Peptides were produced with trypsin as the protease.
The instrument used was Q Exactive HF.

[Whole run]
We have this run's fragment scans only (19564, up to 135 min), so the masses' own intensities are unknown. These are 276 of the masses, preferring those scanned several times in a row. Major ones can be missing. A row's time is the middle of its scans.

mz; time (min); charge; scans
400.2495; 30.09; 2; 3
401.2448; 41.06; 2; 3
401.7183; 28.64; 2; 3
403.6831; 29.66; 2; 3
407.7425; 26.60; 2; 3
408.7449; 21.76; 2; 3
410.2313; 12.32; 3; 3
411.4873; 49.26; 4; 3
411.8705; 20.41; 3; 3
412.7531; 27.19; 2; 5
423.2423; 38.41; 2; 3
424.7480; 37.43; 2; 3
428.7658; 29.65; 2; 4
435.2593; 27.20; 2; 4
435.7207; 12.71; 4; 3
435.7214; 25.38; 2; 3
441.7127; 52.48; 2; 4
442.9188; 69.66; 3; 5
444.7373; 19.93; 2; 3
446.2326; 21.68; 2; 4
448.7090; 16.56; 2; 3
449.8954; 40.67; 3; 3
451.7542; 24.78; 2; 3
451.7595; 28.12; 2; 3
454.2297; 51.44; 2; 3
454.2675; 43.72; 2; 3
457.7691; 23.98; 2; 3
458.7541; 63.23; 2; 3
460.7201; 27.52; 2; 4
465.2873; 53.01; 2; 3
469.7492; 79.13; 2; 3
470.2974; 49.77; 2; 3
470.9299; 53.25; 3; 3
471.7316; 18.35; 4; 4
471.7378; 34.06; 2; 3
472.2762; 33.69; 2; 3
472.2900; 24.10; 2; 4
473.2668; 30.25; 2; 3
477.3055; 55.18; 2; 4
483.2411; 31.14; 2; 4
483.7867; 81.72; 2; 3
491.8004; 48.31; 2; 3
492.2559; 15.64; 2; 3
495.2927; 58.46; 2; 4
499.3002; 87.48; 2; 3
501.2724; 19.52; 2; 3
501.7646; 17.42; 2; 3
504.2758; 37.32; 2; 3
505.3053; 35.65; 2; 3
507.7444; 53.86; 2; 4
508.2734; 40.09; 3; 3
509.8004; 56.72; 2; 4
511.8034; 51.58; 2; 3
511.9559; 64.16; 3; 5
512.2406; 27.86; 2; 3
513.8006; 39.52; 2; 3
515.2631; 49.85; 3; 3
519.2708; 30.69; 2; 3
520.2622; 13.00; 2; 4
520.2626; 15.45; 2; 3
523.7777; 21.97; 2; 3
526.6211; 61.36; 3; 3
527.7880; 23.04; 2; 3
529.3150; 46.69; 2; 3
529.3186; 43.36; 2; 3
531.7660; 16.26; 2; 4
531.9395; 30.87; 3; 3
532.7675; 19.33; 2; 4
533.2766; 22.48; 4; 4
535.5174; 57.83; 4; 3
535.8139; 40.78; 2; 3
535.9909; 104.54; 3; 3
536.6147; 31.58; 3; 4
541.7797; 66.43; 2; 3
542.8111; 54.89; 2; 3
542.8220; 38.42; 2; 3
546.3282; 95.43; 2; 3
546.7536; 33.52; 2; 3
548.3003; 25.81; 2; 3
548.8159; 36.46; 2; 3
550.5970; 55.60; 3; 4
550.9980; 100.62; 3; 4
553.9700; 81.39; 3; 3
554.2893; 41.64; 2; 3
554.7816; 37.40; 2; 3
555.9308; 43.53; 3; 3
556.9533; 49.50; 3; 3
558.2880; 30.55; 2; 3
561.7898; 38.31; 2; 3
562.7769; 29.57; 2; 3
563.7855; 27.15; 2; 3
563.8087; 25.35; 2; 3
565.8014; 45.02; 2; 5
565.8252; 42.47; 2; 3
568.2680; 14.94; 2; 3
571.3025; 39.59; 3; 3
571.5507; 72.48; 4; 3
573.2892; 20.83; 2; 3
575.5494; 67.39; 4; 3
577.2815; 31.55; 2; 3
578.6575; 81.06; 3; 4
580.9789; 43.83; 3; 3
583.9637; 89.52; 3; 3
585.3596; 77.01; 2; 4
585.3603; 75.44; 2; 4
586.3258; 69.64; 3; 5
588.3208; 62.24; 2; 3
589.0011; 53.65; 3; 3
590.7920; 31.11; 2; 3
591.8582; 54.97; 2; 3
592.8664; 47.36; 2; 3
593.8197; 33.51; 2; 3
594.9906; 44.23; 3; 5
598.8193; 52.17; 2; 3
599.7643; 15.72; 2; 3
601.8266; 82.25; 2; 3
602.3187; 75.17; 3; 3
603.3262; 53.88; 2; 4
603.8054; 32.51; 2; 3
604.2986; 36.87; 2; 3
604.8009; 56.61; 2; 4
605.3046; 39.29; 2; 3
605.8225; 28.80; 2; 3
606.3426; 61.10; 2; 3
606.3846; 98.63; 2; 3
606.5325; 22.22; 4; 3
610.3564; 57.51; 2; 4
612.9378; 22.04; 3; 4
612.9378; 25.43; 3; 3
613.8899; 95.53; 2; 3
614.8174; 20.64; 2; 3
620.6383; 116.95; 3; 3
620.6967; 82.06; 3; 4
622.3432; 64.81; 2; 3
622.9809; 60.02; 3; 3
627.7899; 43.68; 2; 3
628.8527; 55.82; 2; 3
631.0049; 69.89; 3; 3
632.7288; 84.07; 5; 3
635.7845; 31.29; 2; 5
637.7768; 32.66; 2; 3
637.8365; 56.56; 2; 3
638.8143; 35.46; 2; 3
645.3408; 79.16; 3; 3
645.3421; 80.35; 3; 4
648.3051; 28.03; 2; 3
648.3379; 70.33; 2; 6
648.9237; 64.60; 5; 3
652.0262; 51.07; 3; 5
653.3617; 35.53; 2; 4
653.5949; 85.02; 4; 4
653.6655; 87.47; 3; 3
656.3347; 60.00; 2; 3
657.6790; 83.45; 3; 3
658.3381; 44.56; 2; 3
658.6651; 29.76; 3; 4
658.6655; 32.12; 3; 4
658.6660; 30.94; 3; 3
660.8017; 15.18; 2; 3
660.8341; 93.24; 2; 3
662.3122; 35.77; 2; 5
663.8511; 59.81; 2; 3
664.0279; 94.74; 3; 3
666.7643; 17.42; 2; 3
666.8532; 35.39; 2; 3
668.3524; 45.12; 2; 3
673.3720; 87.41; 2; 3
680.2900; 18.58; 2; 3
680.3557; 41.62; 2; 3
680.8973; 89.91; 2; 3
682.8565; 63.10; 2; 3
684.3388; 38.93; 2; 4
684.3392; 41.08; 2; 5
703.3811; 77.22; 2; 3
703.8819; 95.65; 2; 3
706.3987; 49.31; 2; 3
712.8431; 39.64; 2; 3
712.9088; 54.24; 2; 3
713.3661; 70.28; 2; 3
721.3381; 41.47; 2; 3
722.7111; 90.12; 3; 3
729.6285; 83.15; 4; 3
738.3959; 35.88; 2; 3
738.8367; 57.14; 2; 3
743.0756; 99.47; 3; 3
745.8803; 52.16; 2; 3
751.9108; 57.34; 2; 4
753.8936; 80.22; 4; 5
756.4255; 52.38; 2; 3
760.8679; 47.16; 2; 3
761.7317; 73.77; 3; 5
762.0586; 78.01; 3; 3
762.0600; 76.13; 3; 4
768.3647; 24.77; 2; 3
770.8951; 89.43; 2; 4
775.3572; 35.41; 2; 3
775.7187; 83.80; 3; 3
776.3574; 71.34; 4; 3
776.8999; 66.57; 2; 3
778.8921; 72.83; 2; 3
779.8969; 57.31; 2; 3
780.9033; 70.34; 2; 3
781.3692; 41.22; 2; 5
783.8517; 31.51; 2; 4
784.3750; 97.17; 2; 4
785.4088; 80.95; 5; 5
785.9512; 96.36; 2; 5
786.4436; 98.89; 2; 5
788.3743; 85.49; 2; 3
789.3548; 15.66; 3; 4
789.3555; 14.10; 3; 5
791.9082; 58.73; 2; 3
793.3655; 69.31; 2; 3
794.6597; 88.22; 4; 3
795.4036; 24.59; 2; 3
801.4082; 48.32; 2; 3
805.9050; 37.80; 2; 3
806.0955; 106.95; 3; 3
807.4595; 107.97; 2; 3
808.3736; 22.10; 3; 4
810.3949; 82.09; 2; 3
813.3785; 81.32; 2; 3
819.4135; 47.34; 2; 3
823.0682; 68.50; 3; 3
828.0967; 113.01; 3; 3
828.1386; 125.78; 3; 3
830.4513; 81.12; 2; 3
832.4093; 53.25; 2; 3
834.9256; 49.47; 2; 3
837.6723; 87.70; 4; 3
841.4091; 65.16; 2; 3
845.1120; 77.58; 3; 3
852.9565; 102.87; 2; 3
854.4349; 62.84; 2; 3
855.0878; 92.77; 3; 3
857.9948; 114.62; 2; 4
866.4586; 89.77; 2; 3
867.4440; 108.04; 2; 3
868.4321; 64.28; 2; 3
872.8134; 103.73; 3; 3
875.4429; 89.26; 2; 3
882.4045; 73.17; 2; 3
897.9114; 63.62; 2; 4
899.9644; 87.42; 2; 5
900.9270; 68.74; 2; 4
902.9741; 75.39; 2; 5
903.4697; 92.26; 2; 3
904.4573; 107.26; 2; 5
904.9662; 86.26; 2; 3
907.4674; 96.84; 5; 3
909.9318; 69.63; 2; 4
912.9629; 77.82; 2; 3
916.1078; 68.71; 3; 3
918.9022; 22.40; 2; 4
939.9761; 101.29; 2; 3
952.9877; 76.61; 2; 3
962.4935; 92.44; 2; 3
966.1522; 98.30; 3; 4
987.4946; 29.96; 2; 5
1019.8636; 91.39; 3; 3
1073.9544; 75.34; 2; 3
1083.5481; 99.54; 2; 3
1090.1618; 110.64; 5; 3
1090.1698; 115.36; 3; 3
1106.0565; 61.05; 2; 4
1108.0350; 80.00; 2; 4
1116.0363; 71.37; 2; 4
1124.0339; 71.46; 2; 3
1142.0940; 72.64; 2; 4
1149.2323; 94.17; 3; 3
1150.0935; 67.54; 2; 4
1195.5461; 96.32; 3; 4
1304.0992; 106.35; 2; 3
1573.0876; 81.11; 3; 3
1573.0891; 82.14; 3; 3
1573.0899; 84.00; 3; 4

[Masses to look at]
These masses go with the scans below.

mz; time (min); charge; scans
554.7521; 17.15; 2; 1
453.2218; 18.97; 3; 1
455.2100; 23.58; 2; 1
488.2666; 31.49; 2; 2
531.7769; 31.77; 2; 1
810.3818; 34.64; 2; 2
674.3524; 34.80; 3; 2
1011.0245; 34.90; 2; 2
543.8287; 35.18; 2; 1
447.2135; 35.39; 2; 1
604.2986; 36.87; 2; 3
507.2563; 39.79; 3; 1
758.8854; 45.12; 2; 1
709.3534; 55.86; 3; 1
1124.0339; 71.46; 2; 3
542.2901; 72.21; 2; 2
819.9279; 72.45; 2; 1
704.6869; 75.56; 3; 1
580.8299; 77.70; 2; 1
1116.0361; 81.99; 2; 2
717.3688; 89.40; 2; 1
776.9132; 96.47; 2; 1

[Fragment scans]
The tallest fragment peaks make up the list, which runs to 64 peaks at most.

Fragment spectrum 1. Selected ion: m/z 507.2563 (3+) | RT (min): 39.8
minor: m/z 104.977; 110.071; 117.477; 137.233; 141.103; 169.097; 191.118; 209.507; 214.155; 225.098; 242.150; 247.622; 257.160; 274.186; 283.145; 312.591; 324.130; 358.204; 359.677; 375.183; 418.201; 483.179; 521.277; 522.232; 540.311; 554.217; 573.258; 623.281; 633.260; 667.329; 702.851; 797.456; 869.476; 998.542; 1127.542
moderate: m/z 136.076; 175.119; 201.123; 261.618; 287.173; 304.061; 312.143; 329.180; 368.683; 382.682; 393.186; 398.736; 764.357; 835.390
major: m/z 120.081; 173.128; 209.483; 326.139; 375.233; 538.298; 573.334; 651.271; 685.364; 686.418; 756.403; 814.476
Proposed peptides:
1) PASHEEIAFYTVR, 99%
Annotation:
| m/z | ion |
|---|---|
| 110.071 | imm(H) |
| 120.081 | imm(F) |
| 136.076 | imm(Y) |
| 141.103 | a2 |
| 169.097 | b2 |
| 173.128 | internal TV-28 |
| 175.119 | y1 |
| 201.123 | internal TV |
| 225.098 | internal SH |
| 257.160 | y2-17 |
| 261.618 | b5^2 |
| 274.186 | y2 |
| 326.139 | b6^2 |
| 358.204 | y3-17 |
| 375.183 | b4-18 |
| 375.233 | y3 |
| 382.682 | b7^2 |
| 393.186 | b4 |
| 418.201 | b8^2 |
| 483.179 | internal SHEE |
| 521.277 | y4-17 |
| 522.232 | b5 |
| 538.298 | y4 |
| 573.258 | b10^2 |
| 623.281 | a6 |
| 633.260 | b6-18 |
| 651.271 | b6 |
| 667.329 | y11-18^2 |
| 685.364 | y5 |
| 702.851 | y12-18^2 |
| 756.403 | y6 |
| 764.357 | b7 |
| 835.390 | b8 |
| 869.476 | y7 |
| 998.542 | y8 |

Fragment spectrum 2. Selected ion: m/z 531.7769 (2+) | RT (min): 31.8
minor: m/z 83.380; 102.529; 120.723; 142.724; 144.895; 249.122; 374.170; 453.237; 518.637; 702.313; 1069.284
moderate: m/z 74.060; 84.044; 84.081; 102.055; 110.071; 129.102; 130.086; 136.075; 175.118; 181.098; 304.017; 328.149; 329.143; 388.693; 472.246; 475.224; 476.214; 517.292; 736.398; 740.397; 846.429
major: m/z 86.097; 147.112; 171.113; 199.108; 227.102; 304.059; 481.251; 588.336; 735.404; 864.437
Proposed peptides:
1) TPEFAEQIK, 99%
Annotation:
| m/z | ion |
|---|---|
| 74.060 | a1 |
| 84.044 | imm(E-18) |
| 84.081 | imm(K-17) |
| 86.097 | imm(L/I) |
| 102.055 | imm(E) |
| 129.102 | y1-18 |
| 130.086 | y1-17 |
| 147.112 | y1 |
| 171.113 | a2 |
| 181.098 | b2-18 |
| 199.108 | b2 |
| 227.102 | internal PE |
| 328.149 | b3 |
| 329.143 | internal AEQ |
| 374.170 | internal PEF |
| 472.246 | y8-18^2 |
| 475.224 | b4 |
| 476.214 | internal FAEQ |
| 481.251 | y8^2 |
| 517.292 | y4 |
| 588.336 | y5 |
| 735.404 | y6 |
| 846.429 | y7-18 |
| 864.437 | y7 |

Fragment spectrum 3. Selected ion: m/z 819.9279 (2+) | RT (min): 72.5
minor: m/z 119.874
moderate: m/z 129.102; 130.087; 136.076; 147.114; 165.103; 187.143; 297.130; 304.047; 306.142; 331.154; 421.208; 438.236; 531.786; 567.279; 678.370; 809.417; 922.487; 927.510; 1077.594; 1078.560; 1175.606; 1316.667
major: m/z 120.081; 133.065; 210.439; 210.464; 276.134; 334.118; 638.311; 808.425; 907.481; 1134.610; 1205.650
Proposed peptides:
1) SAFQAGGIVGLAEQYK, 99%
Annotation:
| m/z | ion |
|---|---|
| 120.081 | imm(F) |
| 129.102 | y1-18 |
| 130.087 | y1-17 |
| 136.076 | imm(Y) |
| 147.114 | y1 |
| 276.134 | internal FQ |
| 306.142 | b3 |
| 421.208 | y3-17 |
| 438.236 | y3 |
| 567.279 | y4 |
| 638.311 | y5 |
| 808.425 | y7 |
| 907.481 | y8 |
| 1077.594 | y10 |
| 1134.610 | y11 |
| 1205.650 | y12 |
| 1316.667 | y13-17 |

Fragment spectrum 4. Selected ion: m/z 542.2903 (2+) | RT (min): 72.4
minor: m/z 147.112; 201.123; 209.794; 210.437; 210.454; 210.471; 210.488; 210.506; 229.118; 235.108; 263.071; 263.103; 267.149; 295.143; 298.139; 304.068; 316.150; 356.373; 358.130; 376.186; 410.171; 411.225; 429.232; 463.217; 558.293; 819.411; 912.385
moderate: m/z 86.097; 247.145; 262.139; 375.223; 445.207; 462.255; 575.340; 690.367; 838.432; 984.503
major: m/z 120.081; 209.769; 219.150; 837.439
Proposed peptides:
1) VFFDISIDK, 99%
Annotation:
| m/z | ion |
|---|---|
| 86.097 | imm(L/I) |
| 120.081 | imm(F) |
| 147.112 | y1 |
| 201.123 | internal IS |
| 219.150 | a2 |
| 229.118 | internal DI |
| 235.108 | internal FD-28 |
| 247.145 | b2 |
| 262.139 | y2 |
| 263.103 | internal FD |
| 267.149 | internal FF-28 |
| 295.143 | internal FF |
| 298.139 | internal DIS-18 |
| 316.150 | internal DIS |
| 375.223 | y3 |
| 376.186 | internal FDI |
| 410.171 | internal FFD |
| 429.232 | internal DISI |
| 462.255 | y4 |
| 463.217 | internal FDIS |
| 575.340 | y5 |
| 690.367 | y6 |
| 837.439 | y7 |
| 984.503 | y8 |

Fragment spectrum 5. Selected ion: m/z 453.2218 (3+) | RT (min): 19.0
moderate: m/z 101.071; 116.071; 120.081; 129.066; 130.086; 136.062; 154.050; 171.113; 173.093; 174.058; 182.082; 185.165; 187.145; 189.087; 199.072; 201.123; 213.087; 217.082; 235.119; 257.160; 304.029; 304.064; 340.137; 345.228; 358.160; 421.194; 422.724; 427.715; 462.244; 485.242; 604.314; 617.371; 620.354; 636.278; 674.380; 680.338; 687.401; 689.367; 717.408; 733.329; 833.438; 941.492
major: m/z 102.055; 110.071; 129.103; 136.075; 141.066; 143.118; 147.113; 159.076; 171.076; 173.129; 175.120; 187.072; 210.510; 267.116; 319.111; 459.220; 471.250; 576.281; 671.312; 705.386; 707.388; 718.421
Proposed peptides:
1) GEETPHSFQVAR, 99%
Annotation:
| m/z | ion |
|---|---|
| 101.071 | imm(Q) |
| 102.055 | imm(E) |
| 110.071 | imm(H) |
| 120.081 | imm(F) |
| 159.076 | a2 |
| 175.120 | y1 |
| 187.072 | b2 |
| 345.228 | y3 |
| 422.724 | y7^2 |
| 462.244 | y8-18^2 |
| 471.250 | y8^2 |
| 620.354 | y5 |
| 689.367 | y6-18 |
| 707.388 | y6 |
| 941.492 | y8 |

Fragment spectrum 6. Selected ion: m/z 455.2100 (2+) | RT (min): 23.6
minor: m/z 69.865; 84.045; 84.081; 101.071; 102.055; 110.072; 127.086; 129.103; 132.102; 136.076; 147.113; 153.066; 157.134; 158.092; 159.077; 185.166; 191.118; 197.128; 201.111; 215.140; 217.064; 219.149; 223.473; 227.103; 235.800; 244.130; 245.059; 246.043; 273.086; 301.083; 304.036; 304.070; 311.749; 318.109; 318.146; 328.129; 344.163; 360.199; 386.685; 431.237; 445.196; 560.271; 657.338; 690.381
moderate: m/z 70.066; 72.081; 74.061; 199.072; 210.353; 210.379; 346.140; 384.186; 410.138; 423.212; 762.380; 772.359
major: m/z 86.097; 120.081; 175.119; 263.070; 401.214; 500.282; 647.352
Proposed peptides:
1) M[Oxidation]DFVPER, 99%
Annotation:
| m/z | ion |
|---|---|
| 70.066 | imm(P) |
| 72.081 | imm(V) |
| 84.045 | imm(E-18) |
| 102.055 | imm(E) |
| 120.081 | imm(F) |
| 158.092 | y1-17 |
| 175.119 | y1 |
| 197.128 | internal VP |
| 199.072 | b2-64 |
| 227.103 | internal PE |
| 245.059 | b2-18 |
| 263.070 | b2 |
| 346.140 | b3-64 |
| 384.186 | y3-17 |
| 401.214 | y3 |
| 410.138 | b3 |
| 423.212 | precursor-64^2 |
| 500.282 | y4 |
| 647.352 | y5 |
| 762.380 | y6 |

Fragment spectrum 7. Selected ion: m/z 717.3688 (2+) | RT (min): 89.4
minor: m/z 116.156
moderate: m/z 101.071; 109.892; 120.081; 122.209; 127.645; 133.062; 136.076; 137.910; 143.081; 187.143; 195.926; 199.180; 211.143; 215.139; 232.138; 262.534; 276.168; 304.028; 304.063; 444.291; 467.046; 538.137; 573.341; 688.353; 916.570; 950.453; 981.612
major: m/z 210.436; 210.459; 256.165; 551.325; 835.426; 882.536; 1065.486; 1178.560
Proposed peptides:
1) AALLDDFDEIVGR, 99%
Annotation:
| m/z | ion |
|---|---|
| 120.081 | imm(F) |
| 143.081 | b2 |
| 232.138 | y2 |
| 256.165 | b3 |
| 444.291 | y4 |
| 573.341 | y5 |
| 688.353 | y6 |
| 835.426 | y7 |
| 950.453 | y8 |
| 1065.486 | y9 |
| 1178.560 | y10 |

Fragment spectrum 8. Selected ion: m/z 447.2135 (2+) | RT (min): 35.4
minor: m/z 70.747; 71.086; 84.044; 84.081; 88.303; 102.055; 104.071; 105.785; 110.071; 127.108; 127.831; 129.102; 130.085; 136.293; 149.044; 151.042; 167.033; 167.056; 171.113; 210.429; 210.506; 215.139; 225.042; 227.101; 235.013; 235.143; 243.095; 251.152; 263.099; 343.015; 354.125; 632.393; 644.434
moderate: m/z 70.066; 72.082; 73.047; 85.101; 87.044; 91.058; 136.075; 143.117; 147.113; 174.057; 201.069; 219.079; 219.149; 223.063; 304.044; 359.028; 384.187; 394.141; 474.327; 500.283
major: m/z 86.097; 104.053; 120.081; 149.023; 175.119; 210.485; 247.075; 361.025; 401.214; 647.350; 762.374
Compared with scan 6, this peptide measures about 15.99 Da lighter. Recurring here: scan 6's y1, y3, y4, y5 and y6. Shifted by that mass: that scan's b2 to 247.075, b3 to 394.141.
Proposed peptides:
1) MDFVPER, 99%
Annotation:
| m/z | ion |
|---|---|
| 70.066 | imm(P) |
| 72.082 | imm(V) |
| 84.044 | imm(E-18) |
| 102.055 | imm(E) |
| 104.053 | imm(M) |
| 120.081 | imm(F) |
| 175.119 | y1 |
| 219.079 | a2 |
| 227.101 | internal PE |
| 247.075 | b2 |
| 384.187 | y3-17 |
| 394.141 | b3 |
| 401.214 | y3 |
| 500.283 | y4 |
| 647.350 | y5 |
| 762.374 | y6 |

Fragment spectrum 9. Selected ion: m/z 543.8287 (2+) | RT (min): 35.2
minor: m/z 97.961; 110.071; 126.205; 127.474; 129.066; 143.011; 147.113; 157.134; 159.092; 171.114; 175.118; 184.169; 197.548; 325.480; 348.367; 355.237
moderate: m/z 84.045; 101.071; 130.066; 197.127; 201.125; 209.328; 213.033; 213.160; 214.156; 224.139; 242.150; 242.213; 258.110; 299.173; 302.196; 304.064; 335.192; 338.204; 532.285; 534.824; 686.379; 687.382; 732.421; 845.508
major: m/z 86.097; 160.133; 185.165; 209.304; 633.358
Proposed peptides:
1) QLLVGAAVSTK, 99%
Annotation:
| m/z | ion |
|---|---|
| 84.045 | imm(Q-17) |
| 86.097 | imm(L/I) |
| 101.071 | a1 |
| 147.113 | y1 |
| 214.156 | a2 |
| 224.139 | b2-18 |
| 242.150 | b2 |
| 299.173 | internal VGAA |
| 335.192 | y3 |
| 338.204 | b3-17 |
| 355.237 | b3 |
| 534.824 | precursor-18^2 |
| 633.358 | y7 |
| 732.421 | y8 |
| 845.508 | y9 |

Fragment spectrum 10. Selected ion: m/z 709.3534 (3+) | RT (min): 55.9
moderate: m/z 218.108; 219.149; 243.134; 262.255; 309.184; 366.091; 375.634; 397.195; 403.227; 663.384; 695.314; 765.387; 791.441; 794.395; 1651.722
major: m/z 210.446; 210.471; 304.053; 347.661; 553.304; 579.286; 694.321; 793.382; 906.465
Proposed peptides: unidentified

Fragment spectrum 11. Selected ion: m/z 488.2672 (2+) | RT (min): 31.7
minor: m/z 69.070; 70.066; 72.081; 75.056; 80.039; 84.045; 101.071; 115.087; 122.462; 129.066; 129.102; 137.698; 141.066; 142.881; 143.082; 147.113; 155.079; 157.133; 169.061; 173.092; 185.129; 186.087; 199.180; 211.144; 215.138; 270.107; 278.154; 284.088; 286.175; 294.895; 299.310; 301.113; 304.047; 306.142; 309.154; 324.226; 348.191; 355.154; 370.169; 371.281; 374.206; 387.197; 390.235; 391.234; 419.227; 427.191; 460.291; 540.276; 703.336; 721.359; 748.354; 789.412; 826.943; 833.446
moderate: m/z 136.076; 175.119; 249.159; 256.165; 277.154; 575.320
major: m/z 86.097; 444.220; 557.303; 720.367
Proposed peptides:
1) AAIYIGPDR, 99%
Annotation:
| m/z | ion |
|---|---|
| 70.066 | imm(P) |
| 86.097 | imm(L/I) |
| 115.087 | a2 |
| 136.076 | imm(Y) |
| 143.082 | b2 |
| 157.133 | internal AI-28 |
| 175.119 | y1 |
| 185.129 | internal AI |
| 249.159 | internal IY-28 |
| 256.165 | b3 |
| 270.107 | internal GPD |
| 277.154 | internal IY |
| 348.191 | internal AIY |
| 370.169 | y3-17 |
| 387.197 | y3 |
| 390.235 | internal IYI |
| 391.234 | a4 |
| 419.227 | b4 |
| 427.191 | y4-17 |
| 444.220 | y4 |
| 540.276 | y5-17 |
| 557.303 | y5 |
| 703.336 | y6-17 |
| 720.367 | y6 |
| 833.446 | y7 |

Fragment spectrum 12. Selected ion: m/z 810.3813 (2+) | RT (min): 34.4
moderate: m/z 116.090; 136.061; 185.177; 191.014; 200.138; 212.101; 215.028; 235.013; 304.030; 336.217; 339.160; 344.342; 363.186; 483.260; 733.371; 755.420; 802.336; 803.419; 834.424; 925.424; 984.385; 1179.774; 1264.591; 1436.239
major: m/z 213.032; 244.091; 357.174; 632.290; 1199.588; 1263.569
Proposed peptides:
1) QDLPNAM[Oxidation]TAAEVTDK, 90%
Annotation:
| m/z | ion |
|---|---|
| 244.091 | b2 |
| 339.160 | b3-18 |
| 357.174 | b3 |
| 363.186 | y3 |
| 632.290 | y12^2 |
| 733.371 | y7 |
| 834.424 | y8 |
| 1199.588 | y12-64 |
| 1263.569 | y12 |

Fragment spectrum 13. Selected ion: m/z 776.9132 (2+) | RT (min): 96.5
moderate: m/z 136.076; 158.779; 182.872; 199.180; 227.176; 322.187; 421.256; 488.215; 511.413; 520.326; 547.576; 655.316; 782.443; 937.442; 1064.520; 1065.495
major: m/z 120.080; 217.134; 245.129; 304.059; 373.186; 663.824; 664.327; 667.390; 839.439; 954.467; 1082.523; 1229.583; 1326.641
Proposed peptides:
1) LLPFQDGDFVVFR, 99%
Annotation:
| m/z | ion |
|---|---|
| 120.080 | imm(F) |
| 199.180 | a2 |
| 217.134 | internal PF-28 |
| 227.176 | b2 |
| 245.129 | internal PF |
| 322.187 | y2 |
| 373.186 | internal PFQ |
| 421.256 | y3 |
| 488.215 | internal PFQD |
| 520.326 | y4 |
| 655.316 | y11-17^2 |
| 663.824 | y11^2 |
| 667.390 | y5 |
| 839.439 | y7 |
| 937.442 | y8-17 |
| 954.467 | y8 |
| 1064.520 | y9-18 |
| 1065.495 | y9-17 |
| 1082.523 | y9 |
| 1229.583 | y10 |
| 1326.641 | y11 |

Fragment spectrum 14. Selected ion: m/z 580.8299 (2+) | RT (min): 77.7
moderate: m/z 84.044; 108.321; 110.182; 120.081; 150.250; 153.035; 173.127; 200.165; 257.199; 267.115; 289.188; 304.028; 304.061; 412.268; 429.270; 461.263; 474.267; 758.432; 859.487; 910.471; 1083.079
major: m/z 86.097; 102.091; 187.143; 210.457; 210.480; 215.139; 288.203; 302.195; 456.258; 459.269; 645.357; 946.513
Proposed peptides:
1) TLSTILEDLR, 99%
Annotation:
| m/z | ion |
|---|---|
| 84.044 | imm(E-18) |
| 86.097 | imm(L/I) |
| 187.143 | a2 |
| 215.139 | b2 |
| 288.203 | y2 |
| 645.357 | y5 |
| 758.432 | b7 |
| 859.487 | y7 |
| 946.513 | y8 |

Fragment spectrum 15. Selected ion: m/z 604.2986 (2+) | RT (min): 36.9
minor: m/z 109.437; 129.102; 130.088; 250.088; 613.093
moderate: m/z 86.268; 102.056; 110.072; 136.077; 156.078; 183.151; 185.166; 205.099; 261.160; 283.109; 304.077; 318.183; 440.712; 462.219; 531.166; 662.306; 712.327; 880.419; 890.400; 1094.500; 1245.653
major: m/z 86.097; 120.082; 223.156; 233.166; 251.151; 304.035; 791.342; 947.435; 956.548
Proposed peptides:
1) IFGVEAEGEEK, 99%
Annotation:
| m/z | ion |
|---|---|
| 86.097 | imm(L/I) |
| 102.056 | imm(E) |
| 120.082 | imm(F) |
| 129.102 | y1-18 |
| 130.088 | y1-17 |
| 205.099 | internal FG |
| 233.166 | a2 |
| 261.160 | b2 |
| 318.183 | b3 |
| 462.219 | y4 |
| 662.306 | y6 |
| 791.342 | y7 |
| 947.435 | y9 |
| 1094.500 | y10 |

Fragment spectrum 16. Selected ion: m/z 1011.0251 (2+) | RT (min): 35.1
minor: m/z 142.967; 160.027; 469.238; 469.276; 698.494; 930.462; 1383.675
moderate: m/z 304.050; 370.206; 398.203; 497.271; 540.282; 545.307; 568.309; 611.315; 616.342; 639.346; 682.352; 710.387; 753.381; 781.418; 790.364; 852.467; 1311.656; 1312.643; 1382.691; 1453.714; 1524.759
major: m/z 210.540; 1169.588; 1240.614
Proposed peptides:
1) VPSGGVAAAAAPAAGAADAGAGAAAK, 90%
Annotation:
| m/z | ion |
|---|---|
| 370.206 | a5 |
| 398.203 | b5 |
| 469.238 | internal PSGGVA |
| 469.276 | a6 |
| 497.271 | b6 |
| 545.307 | y7 |
| 568.309 | b7 |
| 616.342 | y8 |
| 639.346 | b8 |
| 710.387 | b9 |
| 781.418 | b10 |
| 852.467 | b11 |
| 930.462 | y12 |
| 1169.588 | y15 |
| 1240.614 | y16 |
| 1311.656 | y17 |
| 1382.691 | y18 |
| 1453.714 | y19 |
| 1524.759 | y20 |

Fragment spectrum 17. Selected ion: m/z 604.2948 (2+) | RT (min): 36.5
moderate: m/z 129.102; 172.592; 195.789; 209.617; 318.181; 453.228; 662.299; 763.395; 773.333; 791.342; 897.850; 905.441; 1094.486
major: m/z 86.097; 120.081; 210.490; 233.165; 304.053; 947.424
Same precursor as scan 15 and at about the same time. Shared peaks include scan 15's b3, y6, y7 and y9.
Proposed peptides:
1) IFGVEAEGEEK, 99%
Annotation:
| m/z | ion |
|---|---|
| 86.097 | imm(L/I) |
| 120.081 | imm(F) |
| 129.102 | y1-18 |
| 233.165 | a2 |
| 318.181 | b3 |
| 662.299 | y6 |
| 773.333 | y7-18 |
| 791.342 | y7 |
| 947.424 | y9 |

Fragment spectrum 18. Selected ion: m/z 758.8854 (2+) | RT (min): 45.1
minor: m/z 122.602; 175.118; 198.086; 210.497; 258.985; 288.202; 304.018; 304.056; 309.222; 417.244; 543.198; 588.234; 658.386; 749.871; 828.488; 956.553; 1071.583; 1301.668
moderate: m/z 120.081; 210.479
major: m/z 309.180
Proposed peptides:
1) QSTEDQGIQIELR, 99%
Annotation:
| m/z | ion |
|---|---|
| 175.118 | y1 |
| 198.086 | b2-18 |
| 288.202 | y2 |
| 417.244 | y3 |
| 543.198 | b5-18 |
| 658.386 | y5 |
| 749.871 | precursor-18^2 |
| 828.488 | y7 |
| 956.553 | y8 |
| 1071.583 | y9 |
| 1301.668 | y11 |

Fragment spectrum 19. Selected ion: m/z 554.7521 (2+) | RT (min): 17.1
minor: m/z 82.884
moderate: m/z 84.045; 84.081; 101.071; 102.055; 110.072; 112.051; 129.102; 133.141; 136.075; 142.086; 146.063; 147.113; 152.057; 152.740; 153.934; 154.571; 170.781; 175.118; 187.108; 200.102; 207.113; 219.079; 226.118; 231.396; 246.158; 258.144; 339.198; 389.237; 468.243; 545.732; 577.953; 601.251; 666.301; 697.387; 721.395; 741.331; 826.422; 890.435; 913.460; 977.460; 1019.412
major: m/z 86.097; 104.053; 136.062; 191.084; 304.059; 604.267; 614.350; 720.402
Proposed peptides:
1) MSEM[Oxidation]PQLEK, 98%
Annotation:
| m/z | ion |
|---|---|
| 84.045 | imm(E-18) |
| 84.081 | imm(K-17) |
| 86.097 | imm(L/I) |
| 101.071 | imm(Q) |
| 102.055 | imm(E) |
| 104.053 | imm(M) |
| 129.102 | y1-18 |
| 147.113 | y1 |
| 191.084 | a2 |
| 219.079 | b2 |
| 258.144 | y2-18 |
| 389.237 | y3 |
| 468.243 | internal PQLE |
| 614.350 | y5 |
| 697.387 | y6-64 |
| 890.435 | y7 |
| 913.460 | y8-64 |
| 977.460 | y8 |

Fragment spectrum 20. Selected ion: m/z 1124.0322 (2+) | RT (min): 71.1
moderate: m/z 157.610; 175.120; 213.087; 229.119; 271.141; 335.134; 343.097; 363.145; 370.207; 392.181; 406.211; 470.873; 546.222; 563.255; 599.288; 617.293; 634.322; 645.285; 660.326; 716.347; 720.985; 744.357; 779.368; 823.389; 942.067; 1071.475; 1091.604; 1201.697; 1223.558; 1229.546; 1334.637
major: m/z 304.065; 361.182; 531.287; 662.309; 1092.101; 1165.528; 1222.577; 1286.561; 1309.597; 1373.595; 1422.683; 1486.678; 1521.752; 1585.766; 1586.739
Proposed peptides:
1) DLYGNVVLSGGTTM[Oxidation]YEGIGER, 99%
Annotation:
| m/z | ion |
|---|---|
| 175.120 | y1 |
| 229.119 | b2 |
| 271.141 | internal GNV |
| 335.134 | internal YGN |
| 361.182 | y3 |
| 370.207 | internal GNVV |
| 392.181 | b3 |
| 531.287 | y5 |
| 546.222 | b5-17 |
| 563.255 | b5 |
| 634.322 | a6 |
| 645.285 | b6-17 |
| 660.326 | y6 |
| 662.309 | b6 |
| 744.357 | b7-17 |
| 823.389 | y7 |
| 1071.475 | y9 |
| 1229.546 | y11 |
| 1286.561 | y12 |
| 1309.597 | y13-64 |
| 1373.595 | y13 |
| 1422.683 | y14-64 |
| 1486.678 | y14 |
| 1521.752 | y15-64 |
| 1585.766 | y15 |

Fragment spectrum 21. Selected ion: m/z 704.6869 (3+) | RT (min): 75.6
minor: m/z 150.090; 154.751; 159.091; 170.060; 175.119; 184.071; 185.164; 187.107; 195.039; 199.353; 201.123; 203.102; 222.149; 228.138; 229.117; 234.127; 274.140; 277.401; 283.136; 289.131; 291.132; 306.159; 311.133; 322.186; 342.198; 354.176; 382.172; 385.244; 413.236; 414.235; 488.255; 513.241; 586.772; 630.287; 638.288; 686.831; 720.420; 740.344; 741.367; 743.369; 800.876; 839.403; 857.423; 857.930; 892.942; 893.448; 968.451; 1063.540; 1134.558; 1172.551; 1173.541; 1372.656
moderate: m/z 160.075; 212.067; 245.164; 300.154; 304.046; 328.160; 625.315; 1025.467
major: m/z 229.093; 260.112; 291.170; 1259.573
Proposed peptides:
1) NNVALDLISFGEVDHNAQR, 99%
Annotation:
| m/z | ion |
|---|---|
| 175.119 | y1 |
| 212.067 | b2-17 |
| 229.093 | b2 |
| 300.154 | internal ALD |
| 311.133 | b3-17 |
| 328.160 | b3 |
| 382.172 | b4-17 |
| 413.236 | internal ALDL |
| 488.255 | y4 |
| 513.241 | y9^2 |
| 586.772 | y10^2 |
| 625.315 | y5 |
| 630.287 | y11^2 |
| 686.831 | y12^2 |
| 740.344 | y6 |
| 743.369 | y13^2 |
| 800.876 | y14^2 |
| 839.403 | y7 |
| 857.423 | y15^2 |
| 857.930 | y15^2 isotope |
| 892.942 | y16^2 |
| 893.448 | y16^2 isotope |
| 968.451 | y8 |
| 1025.467 | y9 |
| 1172.551 | y10 |
| 1259.573 | y11 |
| 1372.656 | y12 |

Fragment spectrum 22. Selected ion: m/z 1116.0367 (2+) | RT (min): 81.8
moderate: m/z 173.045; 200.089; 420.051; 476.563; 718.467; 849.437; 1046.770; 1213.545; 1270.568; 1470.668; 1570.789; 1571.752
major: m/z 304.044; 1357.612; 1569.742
Compared with scan 20, this peptide measures about 15.99 Da lighter. Moved by the same mass: that scan's y11 to 1213.545, y12 to 1270.568, y13 to 1357.612, y14 to 1470.668, y15 to 1569.742.
Proposed peptides:
1) DLYGNVVLSGGTTMYEGIGER, 90%
Annotation:
| m/z | ion |
|---|---|
| 1213.545 | y11 |
| 1270.568 | y12 |
| 1357.612 | y13 |
| 1470.668 | y14 |
| 1569.742 | y15 |
| 1571.752 | b15 |

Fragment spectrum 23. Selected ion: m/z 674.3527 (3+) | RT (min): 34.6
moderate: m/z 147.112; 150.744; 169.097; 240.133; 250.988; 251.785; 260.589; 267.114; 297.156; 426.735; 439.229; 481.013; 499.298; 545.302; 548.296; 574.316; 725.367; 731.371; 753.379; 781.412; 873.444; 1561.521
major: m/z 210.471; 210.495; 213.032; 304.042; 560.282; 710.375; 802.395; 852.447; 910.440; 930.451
The same neutral mass as scan 16, in a different charge state and at about the same time. Recurring here: that scan's b9, b10, b11, y7 and y12.
Proposed peptides:
1) VPSGGVAAAAAPAAGAADAGAGAAAK, 90%
Annotation:
| m/z | ion |
|---|---|
| 147.112 | y1 |
| 240.133 | internal AAP |
| 439.229 | internal PAAGAA |
| 545.302 | y7 |
| 710.375 | b9 |
| 731.371 | y9 |
| 781.412 | b10 |
| 802.395 | y10 |
| 852.447 | b11 |
| 873.444 | y11 |
| 930.451 | y12 |

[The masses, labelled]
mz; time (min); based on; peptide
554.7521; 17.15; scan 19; MSEM[Oxidation]PQLEK
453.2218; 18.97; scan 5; GEETPHSFQVAR
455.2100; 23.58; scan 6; M[Oxidation]DFVPER
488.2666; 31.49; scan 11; AAIYIGPDR
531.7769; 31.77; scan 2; TPEFAEQIK
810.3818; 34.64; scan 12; QDLPNAM[Oxidation]TAAEVTDK
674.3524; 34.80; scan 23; VPSGGVAAAAAPAAGAADAGAGAAAK
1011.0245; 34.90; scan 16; VPSGGVAAAAAPAAGAADAGAGAAAK
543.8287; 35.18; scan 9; QLLVGAAVSTK
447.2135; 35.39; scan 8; MDFVPER
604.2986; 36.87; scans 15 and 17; IFGVEAEGEEK
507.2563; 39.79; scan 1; PASHEEIAFYTVR
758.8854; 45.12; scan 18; QSTEDQGIQIELR
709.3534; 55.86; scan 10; unassigned
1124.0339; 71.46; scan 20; DLYGNVVLSGGTTM[Oxidation]YEGIGER
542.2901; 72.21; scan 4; VFFDISIDK
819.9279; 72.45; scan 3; SAFQAGGIVGLAEQYK
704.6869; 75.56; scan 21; NNVALDLISFGEVDHNAQR
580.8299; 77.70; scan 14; TLSTILEDLR
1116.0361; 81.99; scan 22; DLYGNVVLSGGTTMYEGIGER
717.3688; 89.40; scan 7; AALLDDFDEIVGR
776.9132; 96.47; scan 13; LLPFQDGDFVVFR